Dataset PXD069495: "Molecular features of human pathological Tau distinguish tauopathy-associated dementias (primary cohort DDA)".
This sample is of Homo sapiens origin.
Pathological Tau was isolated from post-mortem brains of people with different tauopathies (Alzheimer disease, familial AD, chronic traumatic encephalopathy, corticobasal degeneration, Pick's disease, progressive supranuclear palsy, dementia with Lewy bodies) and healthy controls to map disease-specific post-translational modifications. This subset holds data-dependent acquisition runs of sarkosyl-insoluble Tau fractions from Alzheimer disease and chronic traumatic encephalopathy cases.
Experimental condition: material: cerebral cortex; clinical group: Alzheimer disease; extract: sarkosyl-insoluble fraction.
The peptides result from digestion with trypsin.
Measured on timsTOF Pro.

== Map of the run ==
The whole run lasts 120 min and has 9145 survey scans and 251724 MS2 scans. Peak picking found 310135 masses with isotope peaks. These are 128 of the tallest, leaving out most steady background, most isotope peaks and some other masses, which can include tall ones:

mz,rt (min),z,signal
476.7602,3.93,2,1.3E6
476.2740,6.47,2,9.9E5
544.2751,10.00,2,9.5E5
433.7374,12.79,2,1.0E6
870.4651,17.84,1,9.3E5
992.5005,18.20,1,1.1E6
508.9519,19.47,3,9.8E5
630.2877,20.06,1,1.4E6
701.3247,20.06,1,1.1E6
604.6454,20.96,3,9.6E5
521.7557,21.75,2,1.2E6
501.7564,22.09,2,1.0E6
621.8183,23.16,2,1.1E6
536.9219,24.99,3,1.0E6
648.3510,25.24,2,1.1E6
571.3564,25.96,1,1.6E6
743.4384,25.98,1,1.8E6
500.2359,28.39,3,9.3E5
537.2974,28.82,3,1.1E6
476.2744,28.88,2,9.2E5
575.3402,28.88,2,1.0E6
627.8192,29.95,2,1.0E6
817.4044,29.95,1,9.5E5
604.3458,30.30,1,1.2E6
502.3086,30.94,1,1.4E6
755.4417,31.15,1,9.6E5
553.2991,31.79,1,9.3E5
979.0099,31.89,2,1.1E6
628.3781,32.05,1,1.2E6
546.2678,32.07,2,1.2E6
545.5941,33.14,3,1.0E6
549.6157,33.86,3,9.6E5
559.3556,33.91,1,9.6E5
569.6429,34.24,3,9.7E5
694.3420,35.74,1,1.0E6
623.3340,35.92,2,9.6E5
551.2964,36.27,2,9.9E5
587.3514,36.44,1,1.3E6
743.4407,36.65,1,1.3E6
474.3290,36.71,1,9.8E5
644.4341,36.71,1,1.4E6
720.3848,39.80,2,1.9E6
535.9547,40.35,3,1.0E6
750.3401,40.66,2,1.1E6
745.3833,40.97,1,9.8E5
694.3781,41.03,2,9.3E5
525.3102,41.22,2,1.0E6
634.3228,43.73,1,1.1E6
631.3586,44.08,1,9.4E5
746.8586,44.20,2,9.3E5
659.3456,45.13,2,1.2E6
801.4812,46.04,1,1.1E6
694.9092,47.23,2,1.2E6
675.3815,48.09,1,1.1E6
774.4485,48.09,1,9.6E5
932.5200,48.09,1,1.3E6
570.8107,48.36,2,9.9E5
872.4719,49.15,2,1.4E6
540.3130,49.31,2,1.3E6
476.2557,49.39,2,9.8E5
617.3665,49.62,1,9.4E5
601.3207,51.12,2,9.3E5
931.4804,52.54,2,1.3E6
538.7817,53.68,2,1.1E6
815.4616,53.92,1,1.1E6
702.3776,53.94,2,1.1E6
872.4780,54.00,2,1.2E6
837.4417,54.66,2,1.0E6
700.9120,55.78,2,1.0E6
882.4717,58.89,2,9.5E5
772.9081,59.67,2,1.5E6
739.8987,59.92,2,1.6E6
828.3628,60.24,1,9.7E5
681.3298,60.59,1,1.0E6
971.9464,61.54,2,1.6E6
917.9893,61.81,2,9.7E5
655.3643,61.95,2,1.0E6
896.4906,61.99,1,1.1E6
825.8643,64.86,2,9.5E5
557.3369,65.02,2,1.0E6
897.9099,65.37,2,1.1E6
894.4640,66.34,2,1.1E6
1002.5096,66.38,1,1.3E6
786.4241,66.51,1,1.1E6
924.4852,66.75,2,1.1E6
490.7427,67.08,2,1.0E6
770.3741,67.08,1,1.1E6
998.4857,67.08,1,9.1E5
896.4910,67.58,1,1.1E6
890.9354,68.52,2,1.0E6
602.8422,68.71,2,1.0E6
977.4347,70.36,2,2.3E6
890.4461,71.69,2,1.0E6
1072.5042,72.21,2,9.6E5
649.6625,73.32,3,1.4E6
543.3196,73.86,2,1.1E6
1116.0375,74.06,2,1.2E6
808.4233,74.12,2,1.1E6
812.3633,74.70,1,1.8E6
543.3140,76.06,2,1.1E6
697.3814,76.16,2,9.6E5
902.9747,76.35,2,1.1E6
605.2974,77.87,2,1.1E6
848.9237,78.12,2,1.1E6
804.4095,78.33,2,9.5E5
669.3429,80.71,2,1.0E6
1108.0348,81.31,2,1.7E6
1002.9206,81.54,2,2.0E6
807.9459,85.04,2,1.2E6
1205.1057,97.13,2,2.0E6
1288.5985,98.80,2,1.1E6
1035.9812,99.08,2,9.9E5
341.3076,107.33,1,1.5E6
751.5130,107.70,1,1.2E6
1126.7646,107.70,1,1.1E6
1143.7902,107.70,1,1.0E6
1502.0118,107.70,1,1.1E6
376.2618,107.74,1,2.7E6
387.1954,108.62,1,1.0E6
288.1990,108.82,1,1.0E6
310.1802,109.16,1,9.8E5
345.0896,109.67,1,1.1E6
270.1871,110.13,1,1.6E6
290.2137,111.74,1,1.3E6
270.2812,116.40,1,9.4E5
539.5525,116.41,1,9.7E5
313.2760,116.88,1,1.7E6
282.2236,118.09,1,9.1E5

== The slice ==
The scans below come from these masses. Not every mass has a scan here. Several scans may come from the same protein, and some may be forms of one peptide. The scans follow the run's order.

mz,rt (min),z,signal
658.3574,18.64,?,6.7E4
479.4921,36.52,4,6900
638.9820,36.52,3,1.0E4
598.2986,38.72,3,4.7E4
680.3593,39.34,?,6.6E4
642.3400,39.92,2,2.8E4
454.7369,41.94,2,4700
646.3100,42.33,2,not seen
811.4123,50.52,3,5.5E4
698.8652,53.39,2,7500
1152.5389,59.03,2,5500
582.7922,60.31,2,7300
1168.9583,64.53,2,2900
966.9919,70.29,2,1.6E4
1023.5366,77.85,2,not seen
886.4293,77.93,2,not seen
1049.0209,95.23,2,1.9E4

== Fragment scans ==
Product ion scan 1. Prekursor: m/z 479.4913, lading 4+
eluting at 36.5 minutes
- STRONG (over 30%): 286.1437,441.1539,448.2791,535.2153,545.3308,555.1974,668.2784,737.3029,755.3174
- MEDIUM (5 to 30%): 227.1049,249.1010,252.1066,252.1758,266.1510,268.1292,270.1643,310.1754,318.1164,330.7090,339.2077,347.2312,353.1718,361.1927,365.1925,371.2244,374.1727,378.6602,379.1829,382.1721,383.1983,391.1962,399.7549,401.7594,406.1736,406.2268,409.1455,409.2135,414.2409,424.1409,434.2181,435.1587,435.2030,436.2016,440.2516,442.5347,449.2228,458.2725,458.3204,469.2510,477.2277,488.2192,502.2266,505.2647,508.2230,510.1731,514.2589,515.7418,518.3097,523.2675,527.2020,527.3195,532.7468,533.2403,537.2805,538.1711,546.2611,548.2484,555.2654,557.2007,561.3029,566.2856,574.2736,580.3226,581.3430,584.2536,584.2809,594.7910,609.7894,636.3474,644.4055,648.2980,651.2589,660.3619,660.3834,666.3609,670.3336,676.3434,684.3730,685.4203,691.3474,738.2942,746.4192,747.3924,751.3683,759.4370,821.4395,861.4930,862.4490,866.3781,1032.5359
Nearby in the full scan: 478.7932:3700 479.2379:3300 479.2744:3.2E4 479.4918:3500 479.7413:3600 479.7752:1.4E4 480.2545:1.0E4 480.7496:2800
Explained peaks: 347.2312 is y3, 448.2791 is y4, 545.3308 is y5, 1032.5359 is y9, 441.1539 is b3, 555.1974 is b4, 668.2784 is b5, 755.3174 is b6, 555.2654 is b9++, 527.3195 is y5-H2O, 862.4490 is y15-NH3++, 538.1711 is b4-NH3, 651.2589 is b5-NH3, 737.3029 is b6-H2O, 738.2942 is b6-NH3, 866.3781 is b7-NH3, 546.2611 is b9-H2O++, 527.2020 is a4, 365.1925 is int. HNL, 374.1727 is int. PEF
Proposed sequence: C(+71.04)EHNLSKPEFNPTSIK
Assignment confidence: firm, 99%
Source protein: Dynactin subunit 4 (DCTN4, Q9UJW0)

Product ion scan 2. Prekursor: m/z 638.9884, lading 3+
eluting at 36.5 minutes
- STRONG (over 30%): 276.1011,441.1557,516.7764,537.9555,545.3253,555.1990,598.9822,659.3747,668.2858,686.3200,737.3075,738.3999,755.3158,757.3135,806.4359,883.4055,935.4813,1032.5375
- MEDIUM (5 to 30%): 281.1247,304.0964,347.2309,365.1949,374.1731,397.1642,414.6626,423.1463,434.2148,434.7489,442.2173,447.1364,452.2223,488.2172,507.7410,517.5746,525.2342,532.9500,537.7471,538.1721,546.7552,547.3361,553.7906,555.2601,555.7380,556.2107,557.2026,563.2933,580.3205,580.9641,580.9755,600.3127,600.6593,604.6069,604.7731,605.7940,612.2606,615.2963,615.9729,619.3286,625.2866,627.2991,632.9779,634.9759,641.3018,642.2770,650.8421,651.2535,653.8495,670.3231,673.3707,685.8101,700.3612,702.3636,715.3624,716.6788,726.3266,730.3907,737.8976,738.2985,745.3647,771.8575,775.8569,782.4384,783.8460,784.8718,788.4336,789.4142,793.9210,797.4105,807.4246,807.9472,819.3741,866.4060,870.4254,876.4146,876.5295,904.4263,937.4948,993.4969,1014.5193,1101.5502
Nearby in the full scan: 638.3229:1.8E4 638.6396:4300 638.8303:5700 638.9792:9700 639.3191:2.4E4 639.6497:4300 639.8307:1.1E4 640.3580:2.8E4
The same neutral mass as scan 1, at another charge and at about the same time. Shared peaks include scan 1's b3, b4, b5, b6, b9++, y3, y5 and y9.
Explained peaks: 347.2309 is y3, 545.3253 is y5, 659.3747 is y6, 806.4359 is y7, 935.4813 is y8, 1032.5375 is y9, 516.7764 is y9++, 737.8976 is y13++, 537.9555 is y14+++, 304.0964 is b2, 441.1557 is b3, 555.1990 is b4, 668.2858 is b5, 755.3158 is b6, 883.4055 is b7, 555.2601 is b9++, 685.8101 is b11++, 784.8718 is b13++, 788.4336 is y7-H2O, 789.4142 is y7-NH3, 1014.5193 is y9-H2O, 797.4105 is y14-H2O++, 423.1463 is b3-H2O, 538.1721 is b4-NH3, 651.2535 is b5-NH3, 737.3075 is b6-H2O, 738.2985 is b6-NH3, 775.8569 is b13-H2O++, 819.3741 is b14-H2O++, 876.4146 is b15-NH3++, 276.1011 is a2, 632.9779 is parent-H2O+++, 365.1949 is int. HNL, 374.1731 is int. PEF, 452.2223 is int. HNLS, 488.2172 is int. PEFN, 686.3200 is int. PEFNPT, 738.3999 is y13++ 13C
Proposed sequence: C(+71.04)EHNLSKPEFNPTSIK
Assignment confidence: firm, 99%
Source protein: Dynactin subunit 4 (DCTN4, Q9UJW0)

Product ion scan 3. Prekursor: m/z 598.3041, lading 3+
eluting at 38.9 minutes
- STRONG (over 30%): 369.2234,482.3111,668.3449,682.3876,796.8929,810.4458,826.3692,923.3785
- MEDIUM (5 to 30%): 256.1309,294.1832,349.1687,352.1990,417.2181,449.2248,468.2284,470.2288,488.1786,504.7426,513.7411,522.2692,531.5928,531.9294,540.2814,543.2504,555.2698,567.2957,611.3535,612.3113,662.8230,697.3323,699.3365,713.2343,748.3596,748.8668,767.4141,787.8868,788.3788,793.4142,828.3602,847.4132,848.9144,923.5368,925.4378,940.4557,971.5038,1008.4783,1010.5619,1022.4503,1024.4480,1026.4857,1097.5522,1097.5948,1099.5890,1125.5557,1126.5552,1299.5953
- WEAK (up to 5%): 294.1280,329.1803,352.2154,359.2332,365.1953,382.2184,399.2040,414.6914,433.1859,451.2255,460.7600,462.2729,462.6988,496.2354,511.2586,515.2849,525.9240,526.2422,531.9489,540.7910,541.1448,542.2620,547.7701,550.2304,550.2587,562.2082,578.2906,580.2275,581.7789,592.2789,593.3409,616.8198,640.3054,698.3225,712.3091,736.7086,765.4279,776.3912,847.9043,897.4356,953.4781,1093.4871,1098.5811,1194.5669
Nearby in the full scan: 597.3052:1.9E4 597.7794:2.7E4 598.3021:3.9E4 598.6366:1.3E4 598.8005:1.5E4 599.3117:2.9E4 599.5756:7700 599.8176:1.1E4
Explained peaks: 294.1832 is y2, 468.2284 is y3, 567.2957 is y4, 668.3449 is y5, 767.4141 is y6, 953.4781 is y8, 748.3596 is y12++, 796.8929 is y13++, 531.5928 is y13+++, 847.4132 is y14++, 897.4356 is b8, 449.2248 is b8++, 1026.4857 is b9, 513.7411 is b9++, 1125.5557 is b10, 787.8868 is y13-H2O++, 788.3788 is y13-NH3++, 1008.4783 is b9-H2O, 504.7426 is b9-H2O++, 382.2184 is int. PQR, 543.2504 is int. QREE, 640.3054 is int. PQREE, 697.3323 is int. PQREEG, 748.8668 is y12++ 13C, 1126.5552 is b10 13C
Proposed sequence: VTPQREEGEVTVC(+71.04)FK
Assignment confidence: firm, 99%
Source protein: Dynactin subunit 4 (DCTN4, Q9UJW0)

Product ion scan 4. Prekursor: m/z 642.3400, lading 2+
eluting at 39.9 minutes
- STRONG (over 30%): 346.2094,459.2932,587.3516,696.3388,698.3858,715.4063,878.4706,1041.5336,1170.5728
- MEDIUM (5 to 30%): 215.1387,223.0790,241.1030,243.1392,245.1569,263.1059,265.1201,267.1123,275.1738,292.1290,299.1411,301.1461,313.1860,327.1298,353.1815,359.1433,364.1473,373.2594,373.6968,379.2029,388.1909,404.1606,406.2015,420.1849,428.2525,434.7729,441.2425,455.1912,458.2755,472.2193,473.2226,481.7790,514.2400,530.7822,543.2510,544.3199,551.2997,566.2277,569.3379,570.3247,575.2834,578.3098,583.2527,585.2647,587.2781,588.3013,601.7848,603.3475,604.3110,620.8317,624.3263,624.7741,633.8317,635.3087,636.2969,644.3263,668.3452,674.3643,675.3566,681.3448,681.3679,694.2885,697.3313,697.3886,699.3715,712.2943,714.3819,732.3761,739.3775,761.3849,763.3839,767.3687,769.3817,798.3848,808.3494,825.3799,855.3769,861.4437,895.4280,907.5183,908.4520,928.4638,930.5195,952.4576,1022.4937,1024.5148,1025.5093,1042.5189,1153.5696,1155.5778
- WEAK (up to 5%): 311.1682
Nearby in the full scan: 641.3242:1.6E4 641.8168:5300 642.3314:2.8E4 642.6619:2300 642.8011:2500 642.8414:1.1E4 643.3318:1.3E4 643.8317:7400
Explained peaks: 275.1738 is y2, 346.2094 is y3, 459.2932 is y4, 587.3516 is y5, 715.4063 is y6, 878.4706 is y7, 1041.5336 is y8, 1170.5728 is y9, 406.2015 is b3, 697.3313 is b5, 825.3799 is b6, 570.3247 is y5-NH3, 698.3858 is y6-NH3, 861.4437 is y7-NH3, 1024.5148 is y8-NH3, 1153.5696 is y9-NH3, 388.1909 is b3-H2O, 808.3494 is b6-NH3, 215.1387 is a2, 633.8317 is parent-NH3++, 292.1290 is int. YQ, 313.1860 is int. QLA, 420.1849 is int. YQQ, 455.1912 is int. YYQ, 583.2527 is int. YYQQ
Proposed sequence: IEYYQQLAQK
Assignment confidence: firm, 99%
Source protein: Dynactin subunit 4 (DCTN4, Q9UJW0)

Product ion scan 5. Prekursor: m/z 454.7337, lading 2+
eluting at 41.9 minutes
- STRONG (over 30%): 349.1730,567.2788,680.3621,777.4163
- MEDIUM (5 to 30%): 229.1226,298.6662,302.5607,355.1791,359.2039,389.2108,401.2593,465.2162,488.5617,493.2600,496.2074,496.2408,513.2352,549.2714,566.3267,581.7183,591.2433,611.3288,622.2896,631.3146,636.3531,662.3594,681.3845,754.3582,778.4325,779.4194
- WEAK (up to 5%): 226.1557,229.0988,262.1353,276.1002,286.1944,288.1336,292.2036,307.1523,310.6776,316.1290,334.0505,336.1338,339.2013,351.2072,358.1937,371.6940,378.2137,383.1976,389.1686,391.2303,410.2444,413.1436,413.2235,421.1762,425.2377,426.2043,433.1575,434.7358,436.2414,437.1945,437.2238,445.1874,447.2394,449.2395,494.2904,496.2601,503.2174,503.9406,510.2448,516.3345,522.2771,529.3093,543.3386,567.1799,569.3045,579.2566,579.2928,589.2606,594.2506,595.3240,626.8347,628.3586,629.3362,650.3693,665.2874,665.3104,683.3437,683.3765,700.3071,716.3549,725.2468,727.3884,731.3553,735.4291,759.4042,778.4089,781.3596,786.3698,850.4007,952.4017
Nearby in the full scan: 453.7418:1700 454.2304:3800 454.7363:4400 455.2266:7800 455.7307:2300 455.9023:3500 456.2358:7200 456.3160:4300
Explained peaks: 349.1730 is y3, 496.2408 is y4, 567.2788 is y5, 680.3621 is y6, 777.4163 is y7, 389.2108 is y7++, 229.0988 is b2, 413.2235 is b4, 549.2714 is y5-H2O, 759.4042 is y7-H2O
Proposed sequence: MPLAFSDK
Assignment confidence: firm, 99%
Source protein: Dynactin subunit 4 (DCTN4, Q9UJW0)

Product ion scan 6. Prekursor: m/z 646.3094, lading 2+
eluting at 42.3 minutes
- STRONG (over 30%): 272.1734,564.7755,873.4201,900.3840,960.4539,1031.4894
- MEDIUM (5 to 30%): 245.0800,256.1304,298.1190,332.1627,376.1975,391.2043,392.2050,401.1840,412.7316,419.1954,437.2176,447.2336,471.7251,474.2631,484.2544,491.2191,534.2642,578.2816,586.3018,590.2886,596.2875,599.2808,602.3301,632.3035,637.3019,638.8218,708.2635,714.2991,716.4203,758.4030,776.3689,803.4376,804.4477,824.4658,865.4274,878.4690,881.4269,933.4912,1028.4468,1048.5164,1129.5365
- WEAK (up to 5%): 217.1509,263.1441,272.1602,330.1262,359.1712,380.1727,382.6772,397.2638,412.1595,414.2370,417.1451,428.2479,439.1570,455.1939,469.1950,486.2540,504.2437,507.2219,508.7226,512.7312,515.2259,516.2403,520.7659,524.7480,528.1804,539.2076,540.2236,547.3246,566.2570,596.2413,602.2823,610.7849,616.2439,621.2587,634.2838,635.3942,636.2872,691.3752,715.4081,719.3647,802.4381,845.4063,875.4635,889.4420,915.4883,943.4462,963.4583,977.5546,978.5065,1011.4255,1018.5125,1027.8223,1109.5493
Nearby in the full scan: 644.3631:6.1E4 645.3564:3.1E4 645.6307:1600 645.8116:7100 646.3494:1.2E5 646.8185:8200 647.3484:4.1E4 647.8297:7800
Explained peaks: 376.1975 is y3, 491.2191 is y4, 590.2886 is y5, 776.3689 is y6, 873.4201 is y7, 437.2176 is y7++, 960.4539 is y8, 1031.4894 is y9, 564.7755 is y10++, 332.1627 is b3, 419.1954 is b4, 516.2403 is b5, 359.1712 is y3-NH3, 380.1727 is y6-NH3++, 471.7251 is y8-H2O++, 401.1840 is b4-H2O, 637.3019 is parent-H2O++, 256.1304 is int. PAS, 515.2259 is int. WVDN
Proposed sequence: YPASPWVDNSR
Assignment confidence: firm, 99%
Source protein: Voltage-dependent calcium channel subunit alpha-2/delta-1 (CACNA2D1, P54289)

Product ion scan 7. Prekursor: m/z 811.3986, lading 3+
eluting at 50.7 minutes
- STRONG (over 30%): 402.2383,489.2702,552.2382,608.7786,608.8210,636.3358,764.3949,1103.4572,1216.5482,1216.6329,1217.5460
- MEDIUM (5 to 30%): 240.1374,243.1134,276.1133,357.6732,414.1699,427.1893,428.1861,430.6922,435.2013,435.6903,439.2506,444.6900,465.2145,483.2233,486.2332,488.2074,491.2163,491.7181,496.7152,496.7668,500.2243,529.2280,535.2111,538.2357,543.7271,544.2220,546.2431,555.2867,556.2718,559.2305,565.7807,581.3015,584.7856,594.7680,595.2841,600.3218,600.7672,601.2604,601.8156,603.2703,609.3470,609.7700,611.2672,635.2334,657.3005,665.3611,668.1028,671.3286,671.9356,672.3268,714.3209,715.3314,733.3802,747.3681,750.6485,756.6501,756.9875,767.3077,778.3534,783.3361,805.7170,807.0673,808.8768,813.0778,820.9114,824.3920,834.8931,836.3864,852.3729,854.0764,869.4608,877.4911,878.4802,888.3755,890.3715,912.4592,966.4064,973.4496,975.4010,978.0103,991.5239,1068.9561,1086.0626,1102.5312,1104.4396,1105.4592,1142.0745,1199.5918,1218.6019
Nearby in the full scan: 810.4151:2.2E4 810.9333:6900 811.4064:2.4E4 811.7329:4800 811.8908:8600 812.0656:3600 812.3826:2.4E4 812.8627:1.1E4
Explained peaks: 402.2383 is y4, 489.2702 is y5, 636.3358 is y6, 764.3949 is y7, 877.4911 is y8, 439.2506 is y8++, 991.5239 is y9, 1216.6329 is y11, 608.8210 is y11++, 665.3611 is y12++, 546.2431 is b4, 714.3209 is b6, 888.3755 is b7, 444.6900 is b7++, 975.4010 is b8, 488.2074 is b8++, 1103.4572 is b9, 552.2382 is b9++, 1216.5482 is b10, 608.7786 is b10++, 657.3005 is b11++, 778.3534 is b13++, 834.8931 is b14++, 747.3681 is y7-NH3, 1102.5312 is y10-NH3, 1199.5918 is y11-NH3, 240.1374 is b2-H2O, 435.6903 is b7-H2O++, 543.7271 is b9-NH3++, 805.7170 is parent-NH3+++, 581.3015 is int. PQNIQ, 1217.5460 is b10 13C
Proposed sequence: KENC(+71.04)PAC(+71.04)SQLPQNIQFSPSAK
Assignment confidence: firm, 99%
Source protein: NEDD8-activating enzyme E1 catalytic subunit (UBA3, Q8TBC4)

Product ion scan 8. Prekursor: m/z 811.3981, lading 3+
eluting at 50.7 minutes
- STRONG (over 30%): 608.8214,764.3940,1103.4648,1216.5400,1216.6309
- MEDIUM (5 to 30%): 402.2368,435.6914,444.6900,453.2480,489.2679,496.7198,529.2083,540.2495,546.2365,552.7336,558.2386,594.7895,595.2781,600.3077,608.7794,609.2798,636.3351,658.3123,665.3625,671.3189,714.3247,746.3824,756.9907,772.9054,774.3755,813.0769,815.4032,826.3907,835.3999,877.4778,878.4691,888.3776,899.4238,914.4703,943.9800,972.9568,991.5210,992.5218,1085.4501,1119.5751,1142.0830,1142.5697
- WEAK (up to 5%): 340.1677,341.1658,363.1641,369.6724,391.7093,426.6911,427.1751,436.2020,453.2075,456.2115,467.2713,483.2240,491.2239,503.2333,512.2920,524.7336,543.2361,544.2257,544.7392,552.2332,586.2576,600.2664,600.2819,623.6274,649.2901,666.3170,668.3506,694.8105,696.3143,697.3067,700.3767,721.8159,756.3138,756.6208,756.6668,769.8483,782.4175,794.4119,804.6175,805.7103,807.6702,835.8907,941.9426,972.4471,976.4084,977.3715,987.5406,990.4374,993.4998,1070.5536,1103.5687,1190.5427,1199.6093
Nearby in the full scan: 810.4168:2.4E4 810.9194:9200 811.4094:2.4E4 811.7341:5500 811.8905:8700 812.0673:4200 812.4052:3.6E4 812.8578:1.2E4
Same precursor as scan 7 and at about the same time. Shared peaks include that scan's y5, y6, y7, y8, y9, y11, y11++ and y12++.
Explained peaks: 402.2368 is y4, 489.2679 is y5, 636.3351 is y6, 764.3940 is y7, 877.4778 is y8, 991.5210 is y9, 1119.5751 is y10, 1216.6309 is y11, 608.8214 is y11++, 665.3625 is y12++, 772.9054 is y14++, 943.9800 is y17++, 546.2365 is b4, 714.3247 is b6, 888.3776 is b7, 444.6900 is b7++, 1103.4648 is b9, 552.2332 is b9++, 1216.5400 is b10, 608.7794 is b10++, 972.4471 is b16++, 746.3824 is y7-H2O, 1199.6093 is y11-NH3, 600.3077 is y11-NH3++, 529.2083 is b4-NH3, 696.3143 is b6-H2O, 697.3067 is b6-NH3, 435.6914 is b7-H2O++, 1085.4501 is b9-H2O, 543.2361 is b9-H2O++, 600.2664 is b10-NH3++, 769.8483 is b13-NH3++, 826.3907 is b14-NH3++, 805.7103 is parent-NH3+++, 363.1641 is int. QFS, 453.2480 is int. LPQN, 558.2386 is int. PAC(+71.04)SQ, 671.3189 is int. PAC(+71.04)SQL, 609.2798 is b10++ 13C, 972.9568 is b16++ 13C, 992.5218 is y9 13C
Proposed sequence: KENC(+71.04)PAC(+71.04)SQLPQNIQFSPSAK
Assignment confidence: firm, 99%
Source protein: NEDD8-activating enzyme E1 catalytic subunit (UBA3, Q8TBC4)

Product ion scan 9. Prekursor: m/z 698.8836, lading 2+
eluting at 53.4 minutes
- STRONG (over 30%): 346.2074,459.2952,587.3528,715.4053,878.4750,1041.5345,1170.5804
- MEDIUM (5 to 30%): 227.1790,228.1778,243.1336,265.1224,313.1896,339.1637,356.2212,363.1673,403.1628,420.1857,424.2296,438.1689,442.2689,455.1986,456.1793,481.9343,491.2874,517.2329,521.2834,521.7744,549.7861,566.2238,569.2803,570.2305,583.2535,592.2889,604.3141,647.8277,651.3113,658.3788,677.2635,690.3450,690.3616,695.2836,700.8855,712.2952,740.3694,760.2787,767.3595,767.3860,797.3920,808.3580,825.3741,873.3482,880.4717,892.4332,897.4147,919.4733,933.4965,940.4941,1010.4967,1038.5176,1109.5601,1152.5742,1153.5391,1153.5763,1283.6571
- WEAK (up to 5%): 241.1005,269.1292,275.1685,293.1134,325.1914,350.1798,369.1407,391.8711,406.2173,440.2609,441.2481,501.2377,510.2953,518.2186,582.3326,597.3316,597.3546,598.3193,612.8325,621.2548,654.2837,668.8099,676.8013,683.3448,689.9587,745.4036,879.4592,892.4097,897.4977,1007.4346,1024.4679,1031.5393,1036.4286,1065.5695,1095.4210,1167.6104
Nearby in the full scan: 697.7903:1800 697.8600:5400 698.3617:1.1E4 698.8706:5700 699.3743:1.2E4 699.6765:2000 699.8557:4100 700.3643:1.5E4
Against scan 4, this peptide measures about 113.09 Da heavier. Recurring here: scan 4's y2, y3, y4, y5, y6, y7, y8 and y9.
Explained peaks: 275.1685 is y2, 346.2074 is y3, 459.2952 is y4, 587.3528 is y5, 715.4053 is y6, 878.4750 is y7, 1041.5345 is y8, 1170.5804 is y9, 1283.6571 is y10, 227.1790 is b2, 356.2212 is b3, 442.2689 is y4-NH3, 1152.5742 is y9-H2O, 1153.5391 is y9-NH3, 690.3616 is parent-NH3++, 243.1336 is int. IE, 293.1134 is int. EY, 313.1896 is int. QLA, 420.1857 is int. YQQ, 438.1689 is int. EYY-H2O, 441.2481 is int. QQLA, 456.1793 is int. EYY, 583.2535 is int. YYQQ
Proposed sequence: LIEYYQQLAQK
Assignment confidence: firm, 99%
Source protein: Dynactin subunit 4 (DCTN4, Q9UJW0)

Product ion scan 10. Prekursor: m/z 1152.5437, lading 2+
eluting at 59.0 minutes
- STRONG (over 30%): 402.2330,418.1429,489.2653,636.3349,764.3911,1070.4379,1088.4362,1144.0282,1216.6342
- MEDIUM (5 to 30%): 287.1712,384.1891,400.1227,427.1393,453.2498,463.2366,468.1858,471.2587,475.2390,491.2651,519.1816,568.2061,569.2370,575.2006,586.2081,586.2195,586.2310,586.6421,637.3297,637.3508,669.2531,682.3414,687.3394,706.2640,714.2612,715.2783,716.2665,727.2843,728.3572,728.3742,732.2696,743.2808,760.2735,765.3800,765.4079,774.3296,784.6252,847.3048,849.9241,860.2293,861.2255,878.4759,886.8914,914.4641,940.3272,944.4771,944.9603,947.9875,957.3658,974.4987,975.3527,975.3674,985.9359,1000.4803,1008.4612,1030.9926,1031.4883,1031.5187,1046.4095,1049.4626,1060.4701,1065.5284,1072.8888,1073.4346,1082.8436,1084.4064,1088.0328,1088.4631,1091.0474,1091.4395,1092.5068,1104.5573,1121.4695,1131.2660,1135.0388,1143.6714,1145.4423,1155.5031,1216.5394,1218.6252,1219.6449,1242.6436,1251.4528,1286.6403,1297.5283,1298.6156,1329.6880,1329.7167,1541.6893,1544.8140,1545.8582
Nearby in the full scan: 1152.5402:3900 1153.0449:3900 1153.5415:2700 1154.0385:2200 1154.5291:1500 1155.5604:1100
Relative to scan 8, the neutral mass is about 128.10 Da lighter. Recurring here: scan 8's y4, y5, y6, y7 and y11. Shifted by that mass: scan 8's b4 to 418.1429 (b3 here), b6 to 586.2310 (b5 here), b7 to 760.2735 (b6 here), b9 to 975.3674 (b8 here), b10 to 1088.4631 (b9 here).
Explained peaks: 402.2330 is y4, 489.2653 is y5, 636.3349 is y6, 764.3911 is y7, 1216.6342 is y11, 1329.7167 is y12, 1544.8140 is y14, 1030.9926 is y18++, 1088.0328 is y19++, 418.1429 is b3, 586.2310 is b5, 760.2735 is b6, 847.3048 is b7, 975.3674 is b8, 1088.4631 is b9, 287.1712 is y3-H2O, 471.2587 is y5-H2O, 974.4987 is y9-NH3, 400.1227 is b3-H2O, 957.3658 is b8-H2O, 1070.4379 is b9-H2O, 1144.0282 is parent-NH3++, 728.3742 is int. PQNIQF, 1031.4883 is y18++ 13C
Proposed sequence: ENC(+71.04)PAC(+71.04)SQLPQNIQFSPSAK
Assignment confidence: firm, 99%
Source protein: NEDD8-activating enzyme E1 catalytic subunit (UBA3, Q8TBC4)

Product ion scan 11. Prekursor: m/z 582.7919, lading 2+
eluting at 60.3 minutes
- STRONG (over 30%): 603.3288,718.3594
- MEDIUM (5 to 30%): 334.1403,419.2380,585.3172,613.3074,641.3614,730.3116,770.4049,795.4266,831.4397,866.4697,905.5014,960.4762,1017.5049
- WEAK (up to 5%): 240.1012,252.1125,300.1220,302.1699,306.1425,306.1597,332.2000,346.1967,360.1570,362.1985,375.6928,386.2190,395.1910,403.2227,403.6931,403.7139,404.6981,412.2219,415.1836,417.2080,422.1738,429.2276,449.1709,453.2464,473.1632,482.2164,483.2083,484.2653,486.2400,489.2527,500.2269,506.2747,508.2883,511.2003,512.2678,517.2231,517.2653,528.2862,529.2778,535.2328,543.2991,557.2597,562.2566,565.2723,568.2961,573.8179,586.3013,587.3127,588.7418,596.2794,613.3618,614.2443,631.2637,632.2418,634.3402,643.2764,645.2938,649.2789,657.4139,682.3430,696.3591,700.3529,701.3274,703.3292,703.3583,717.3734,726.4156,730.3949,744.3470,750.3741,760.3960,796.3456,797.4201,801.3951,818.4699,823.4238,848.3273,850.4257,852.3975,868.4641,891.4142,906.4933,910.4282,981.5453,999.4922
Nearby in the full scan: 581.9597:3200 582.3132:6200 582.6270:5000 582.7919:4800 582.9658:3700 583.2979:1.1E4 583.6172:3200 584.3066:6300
Explained peaks: 306.1597 is y2, 419.2380 is y3, 506.2747 is y4, 603.3288 is y5, 302.1699 is y5++, 718.3594 is y6, 831.4397 is y7, 960.4762 is y8, 1017.5049 is y9, 334.1403 is b3, 562.2566 is b5, 489.2527 is y4-NH3, 585.3172 is y5-H2O, 586.3013 is y5-NH3, 700.3529 is y6-H2O, 701.3274 is y6-NH3, 999.4922 is y9-H2O, 306.1425 is a3, 300.1220 is int. DPS, 415.1836 is int. GEID
Proposed sequence: FGEIDPSLMR
Assignment confidence: firm, 99%
Source protein: Voltage-dependent calcium channel subunit alpha-2/delta-1 (CACNA2D1, P54289)

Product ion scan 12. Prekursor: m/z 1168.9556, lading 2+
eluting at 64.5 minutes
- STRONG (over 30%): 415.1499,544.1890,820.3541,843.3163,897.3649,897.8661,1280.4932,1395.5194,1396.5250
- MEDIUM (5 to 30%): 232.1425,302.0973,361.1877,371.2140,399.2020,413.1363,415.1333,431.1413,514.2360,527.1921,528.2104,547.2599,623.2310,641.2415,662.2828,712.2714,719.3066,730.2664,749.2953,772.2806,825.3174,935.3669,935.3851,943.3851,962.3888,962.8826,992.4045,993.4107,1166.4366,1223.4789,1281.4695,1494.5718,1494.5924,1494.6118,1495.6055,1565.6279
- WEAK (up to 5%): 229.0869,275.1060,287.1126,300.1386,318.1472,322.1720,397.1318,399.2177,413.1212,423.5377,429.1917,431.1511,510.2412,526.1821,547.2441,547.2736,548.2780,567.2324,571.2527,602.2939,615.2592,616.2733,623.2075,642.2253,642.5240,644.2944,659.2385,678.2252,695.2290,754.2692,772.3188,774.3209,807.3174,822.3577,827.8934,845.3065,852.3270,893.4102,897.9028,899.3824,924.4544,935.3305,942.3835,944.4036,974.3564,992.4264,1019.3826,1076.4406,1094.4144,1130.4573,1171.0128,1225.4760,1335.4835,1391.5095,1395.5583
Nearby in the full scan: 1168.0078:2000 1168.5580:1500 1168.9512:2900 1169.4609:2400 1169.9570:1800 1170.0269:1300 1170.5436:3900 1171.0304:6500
Explained peaks: 232.1425 is y2, 361.1877 is y3, 547.2599 is y4, 662.2828 is y5, 719.3066 is y6, 820.3541 is y7, 935.3851 is y8, 992.4045 is y9, 1166.4366 is y10, 1223.4789 is y11, 1280.4932 is y12, 1395.5194 is y13, 1494.5924 is y14, 1565.6279 is y15, 897.3649 is y17++, 415.1499 is b4, 544.1890 is b5, 641.2415 is b6, 772.2806 is b7, 843.3163 is b8, 942.3835 is b9, 774.3209 is y15-H2O++, 397.1318 is b4-H2O, 526.1821 is b5-H2O, 623.2310 is b6-H2O, 754.2692 is b7-H2O, 825.3174 is b8-H2O, 300.1386 is int. PMA, 302.0973 is int. DGE, 431.1413 is int. DGEE, 514.2360 is int. PMAVD, 571.2527 is int. PMAVDG, 897.8661 is y17++ 13C, 1396.5250 is y13 13C
Proposed sequence: (+42.01)-ADGEEPMAVDGGC(+71.04)GDTGDWEGR
Assignment confidence: firm, 99%
Source protein: a variant or close relative of NEDD8-activating enzyme E1 catalytic subunit (UBA3, Q8TBC4)

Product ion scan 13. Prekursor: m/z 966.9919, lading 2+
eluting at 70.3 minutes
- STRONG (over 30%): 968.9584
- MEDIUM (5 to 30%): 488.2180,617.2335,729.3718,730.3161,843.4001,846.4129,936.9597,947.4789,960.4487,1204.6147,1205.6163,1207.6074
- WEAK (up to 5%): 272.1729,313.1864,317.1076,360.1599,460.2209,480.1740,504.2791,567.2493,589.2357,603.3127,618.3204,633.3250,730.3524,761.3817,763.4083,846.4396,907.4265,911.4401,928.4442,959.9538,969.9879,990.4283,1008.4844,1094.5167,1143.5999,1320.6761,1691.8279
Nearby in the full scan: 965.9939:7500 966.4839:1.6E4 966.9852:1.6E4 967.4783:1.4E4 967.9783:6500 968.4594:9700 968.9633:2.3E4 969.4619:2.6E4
Explained peaks: 272.1729 is y2, 763.4083 is y6, 1008.4844 is y8, 1204.6147 is y10, 1691.8279 is y14, 846.4129 is y14++, 1205.6163 is y10 13C
Proposed sequence: LQPDFQPVC(+71.04)ASQLYPR
Assignment confidence: fair, 75%
Runners-up: anything else (speculative, 25%)
Source protein: Dynactin subunit 4 (DCTN4, Q9UJW0), if the peptide is right

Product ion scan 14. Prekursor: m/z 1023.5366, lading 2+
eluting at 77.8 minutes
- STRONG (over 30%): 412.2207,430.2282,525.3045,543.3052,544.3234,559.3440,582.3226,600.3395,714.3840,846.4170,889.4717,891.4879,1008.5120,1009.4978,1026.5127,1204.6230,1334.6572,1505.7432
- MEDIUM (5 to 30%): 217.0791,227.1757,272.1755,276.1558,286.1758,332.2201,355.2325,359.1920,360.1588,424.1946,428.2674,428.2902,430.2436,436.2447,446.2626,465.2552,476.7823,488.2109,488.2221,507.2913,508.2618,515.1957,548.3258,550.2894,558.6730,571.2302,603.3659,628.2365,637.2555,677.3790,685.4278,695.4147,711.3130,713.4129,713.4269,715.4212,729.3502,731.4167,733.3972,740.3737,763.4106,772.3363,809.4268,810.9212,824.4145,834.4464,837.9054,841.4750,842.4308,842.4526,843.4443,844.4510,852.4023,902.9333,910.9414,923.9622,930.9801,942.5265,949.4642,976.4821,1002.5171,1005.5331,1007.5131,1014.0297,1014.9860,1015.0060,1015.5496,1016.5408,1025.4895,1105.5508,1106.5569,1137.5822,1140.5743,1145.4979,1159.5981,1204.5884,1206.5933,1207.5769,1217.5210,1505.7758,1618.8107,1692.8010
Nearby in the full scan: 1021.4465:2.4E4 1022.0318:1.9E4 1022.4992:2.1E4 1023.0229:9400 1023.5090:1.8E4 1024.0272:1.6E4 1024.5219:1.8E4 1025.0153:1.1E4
Explained peaks: 272.1755 is y2, 548.3258 is y4, 763.4106 is y6, 834.4464 is y7, 1008.5120 is y8, 1204.6230 is y10, 740.3737 is y12++, 846.4170 is y14++, 227.1757 is b2, 355.2325 is b3, 714.3840 is b6, 842.4308 is b7, 837.9054 is y14-NH3++, 550.2894 is b5-NH3, 824.4145 is b7-H2O, 1015.0060 is parent-NH3++
Proposed sequence: LLQPDFQPVC(+71.04)ASQLYPR
Assignment confidence: firm, 99%
Source protein: Dynactin subunit 4 (DCTN4, Q9UJW0)
Looks chimeric with: LGSTAIGIQTSEGVC(+71.04)LAVEK/2 at m/z 1024.04, with 276.1558 is y2, 359.1920 is b4, 430.2282 is b5, 446.2626 is y4, 559.3440 is y5, 600.3395 is b7, 733.3972 is y6, 841.4750 is b9, 942.5265 is b10, 1105.5508 is y10, 1334.6572 is y12

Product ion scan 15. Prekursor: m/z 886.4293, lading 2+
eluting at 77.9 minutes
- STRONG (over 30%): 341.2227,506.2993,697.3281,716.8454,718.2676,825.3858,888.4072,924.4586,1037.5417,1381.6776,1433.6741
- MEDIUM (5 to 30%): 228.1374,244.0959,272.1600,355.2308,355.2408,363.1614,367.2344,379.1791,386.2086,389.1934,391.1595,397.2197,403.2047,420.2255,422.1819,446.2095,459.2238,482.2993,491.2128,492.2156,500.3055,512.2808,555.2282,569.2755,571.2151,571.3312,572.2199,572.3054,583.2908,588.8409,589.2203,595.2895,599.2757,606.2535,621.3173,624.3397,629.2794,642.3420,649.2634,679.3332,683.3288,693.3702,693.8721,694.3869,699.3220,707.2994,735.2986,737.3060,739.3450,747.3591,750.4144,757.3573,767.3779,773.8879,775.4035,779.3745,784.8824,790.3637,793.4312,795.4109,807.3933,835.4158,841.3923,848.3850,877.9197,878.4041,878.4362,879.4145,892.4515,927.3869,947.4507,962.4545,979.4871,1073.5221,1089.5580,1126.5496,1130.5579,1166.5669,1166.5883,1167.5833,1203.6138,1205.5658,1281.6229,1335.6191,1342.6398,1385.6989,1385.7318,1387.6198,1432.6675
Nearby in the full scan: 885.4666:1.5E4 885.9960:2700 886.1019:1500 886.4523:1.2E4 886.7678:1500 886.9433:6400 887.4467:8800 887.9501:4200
Explained peaks: 420.2255 is y3, 583.2908 is y4, 697.3281 is y5, 825.3858 is y6, 924.4586 is y7, 1037.5417 is y8, 1166.5883 is y9, 1381.6776 is y11, 244.0959 is b3, 391.1595 is b4, 492.2156 is b5, 606.2535 is b6, 735.2986 is b7, 848.3850 is b8, 947.4507 is b9, 403.2047 is y3-NH3, 679.3332 is y5-H2O, 807.3933 is y6-H2O, 784.8824 is y13-NH3++, 589.2203 is b6-NH3, 718.2676 is b7-NH3, 707.2994 is a7, 877.9197 is parent-NH3++
Proposed sequence: DAGFTNELVQNYWSK
Assignment confidence: firm, 99%
Source protein: Voltage-dependent calcium channel subunit alpha-2/delta-1 (CACNA2D1, P54289)

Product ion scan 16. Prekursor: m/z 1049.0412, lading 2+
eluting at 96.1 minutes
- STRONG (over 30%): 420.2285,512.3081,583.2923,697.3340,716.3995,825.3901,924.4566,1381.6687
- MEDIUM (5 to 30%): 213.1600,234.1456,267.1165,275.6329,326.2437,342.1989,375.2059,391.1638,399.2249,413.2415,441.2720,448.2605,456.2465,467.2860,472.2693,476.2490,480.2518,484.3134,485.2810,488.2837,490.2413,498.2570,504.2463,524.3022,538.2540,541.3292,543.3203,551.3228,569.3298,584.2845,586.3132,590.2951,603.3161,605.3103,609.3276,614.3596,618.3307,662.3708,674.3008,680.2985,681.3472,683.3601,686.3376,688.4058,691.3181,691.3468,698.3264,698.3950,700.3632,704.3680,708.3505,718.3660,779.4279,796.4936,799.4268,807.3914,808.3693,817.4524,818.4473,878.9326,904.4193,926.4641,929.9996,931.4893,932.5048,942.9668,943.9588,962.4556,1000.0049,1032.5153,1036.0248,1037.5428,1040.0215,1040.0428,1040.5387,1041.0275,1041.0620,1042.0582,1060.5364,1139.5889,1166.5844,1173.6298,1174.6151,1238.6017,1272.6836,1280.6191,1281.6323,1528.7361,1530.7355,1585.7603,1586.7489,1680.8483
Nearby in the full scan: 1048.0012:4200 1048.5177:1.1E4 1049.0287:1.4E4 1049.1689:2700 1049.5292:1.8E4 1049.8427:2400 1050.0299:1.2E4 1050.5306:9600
Compared with scan 15, this peptide measures about 325.22 Da heavier. The peaks in common include that scan's y3, y4, y5, y6, y7, y8, y9 and y11. Moved by the same mass: that scan's b3 to 569.3298 (b6 here), b4 to 716.3995 (b7 here), b5 to 817.4524 (b8 here), b6 to 931.4893 (b9 here), b7 to 1060.5364 (b10 here).
Explained peaks: 234.1456 is y2, 420.2285 is y3, 583.2923 is y4, 697.3340 is y5, 825.3901 is y6, 924.4566 is y7, 1037.5428 is y8, 1166.5844 is y9, 1280.6191 is y10, 1381.6687 is y11, 691.3468 is y11++, 1528.7361 is y12, 1585.7603 is y13, 942.9668 is y16++, 213.1600 is b2, 326.2437 is b3, 441.2720 is b4, 512.3081 is b5, 569.3298 is b6, 716.3995 is b7, 817.4524 is b8, 931.4893 is b9, 1060.5364 is b10, 1173.6298 is b11, 1272.6836 is b12, 680.2985 is y5-NH3, 807.3914 is y6-H2O, 808.3693 is y6-NH3, 551.3228 is b6-H2O, 698.3950 is b7-H2O, 799.4268 is b8-H2O, 484.3134 is a5, 688.4058 is a7, 1040.0215 is parent-H2O++, 1040.5387 is parent-NH3++, 391.1638 is int. DAGF, 413.2415 is int. LLDA, 456.2465 is int. NELV, 1281.6323 is y10 13C
Proposed sequence: VLLDAGFTNELVQNYWSK
Assignment confidence: firm, 99%
Source protein: Voltage-dependent calcium channel subunit alpha-2/delta-1 (CACNA2D1, P54289)

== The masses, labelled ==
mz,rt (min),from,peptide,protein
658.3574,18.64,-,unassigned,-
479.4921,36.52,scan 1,C(+71.04)EHNLSKPEFNPTSIK,DCTN4
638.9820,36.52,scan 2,C(+71.04)EHNLSKPEFNPTSIK,DCTN4
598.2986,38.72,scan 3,VTPQREEGEVTVC(+71.04)FK,DCTN4
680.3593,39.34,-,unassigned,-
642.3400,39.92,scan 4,IEYYQQLAQK,DCTN4
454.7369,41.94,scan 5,MPLAFSDK,DCTN4
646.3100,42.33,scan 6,YPASPWVDNSR,CACNA2D1
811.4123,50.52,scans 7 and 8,KENC(+71.04)PAC(+71.04)SQLPQNIQFSPSAK,UBA3
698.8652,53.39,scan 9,LIEYYQQLAQK,DCTN4
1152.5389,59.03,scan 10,ENC(+71.04)PAC(+71.04)SQLPQNIQFSPSAK,UBA3
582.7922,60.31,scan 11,FGEIDPSLMR,CACNA2D1
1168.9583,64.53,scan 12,(+42.01)-ADGEEPMAVDGGC(+71.04)GDTGDWEGR,a variant or close relative of UBA3
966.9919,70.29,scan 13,LQPDFQPVC(+71.04)ASQLYPR (uncertain),"DCTN4, if the peptide is right"
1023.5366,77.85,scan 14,LLQPDFQPVC(+71.04)ASQLYPR,DCTN4
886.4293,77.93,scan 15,DAGFTNELVQNYWSK,CACNA2D1
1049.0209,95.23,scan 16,VLLDAGFTNELVQNYWSK,CACNA2D1

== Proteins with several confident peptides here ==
- Scans 1, 2, 3, 4, 5, 9 and 14: 6 peptides of Dynactin subunit 4 (DCTN4, Q9UJW0). These scans cover residues 147-157, 174-181, 249-265, 280-295 and 406-420 of its 460 residues. Scan 13 may belong here too.
- Scans 6, 11, 15 and 16: 4 peptides of Voltage-dependent calcium channel subunit alpha-2/delta-1 (CACNA2D1, P54289). These scans cover residues 218-228, 705-722 and 875-884 of its 1103 residues.
- Scans 7, 8, 10 and 12: 3 peptides of NEDD8-activating enzyme E1 catalytic subunit (UBA3, Q8TBC4) or of its close relatives.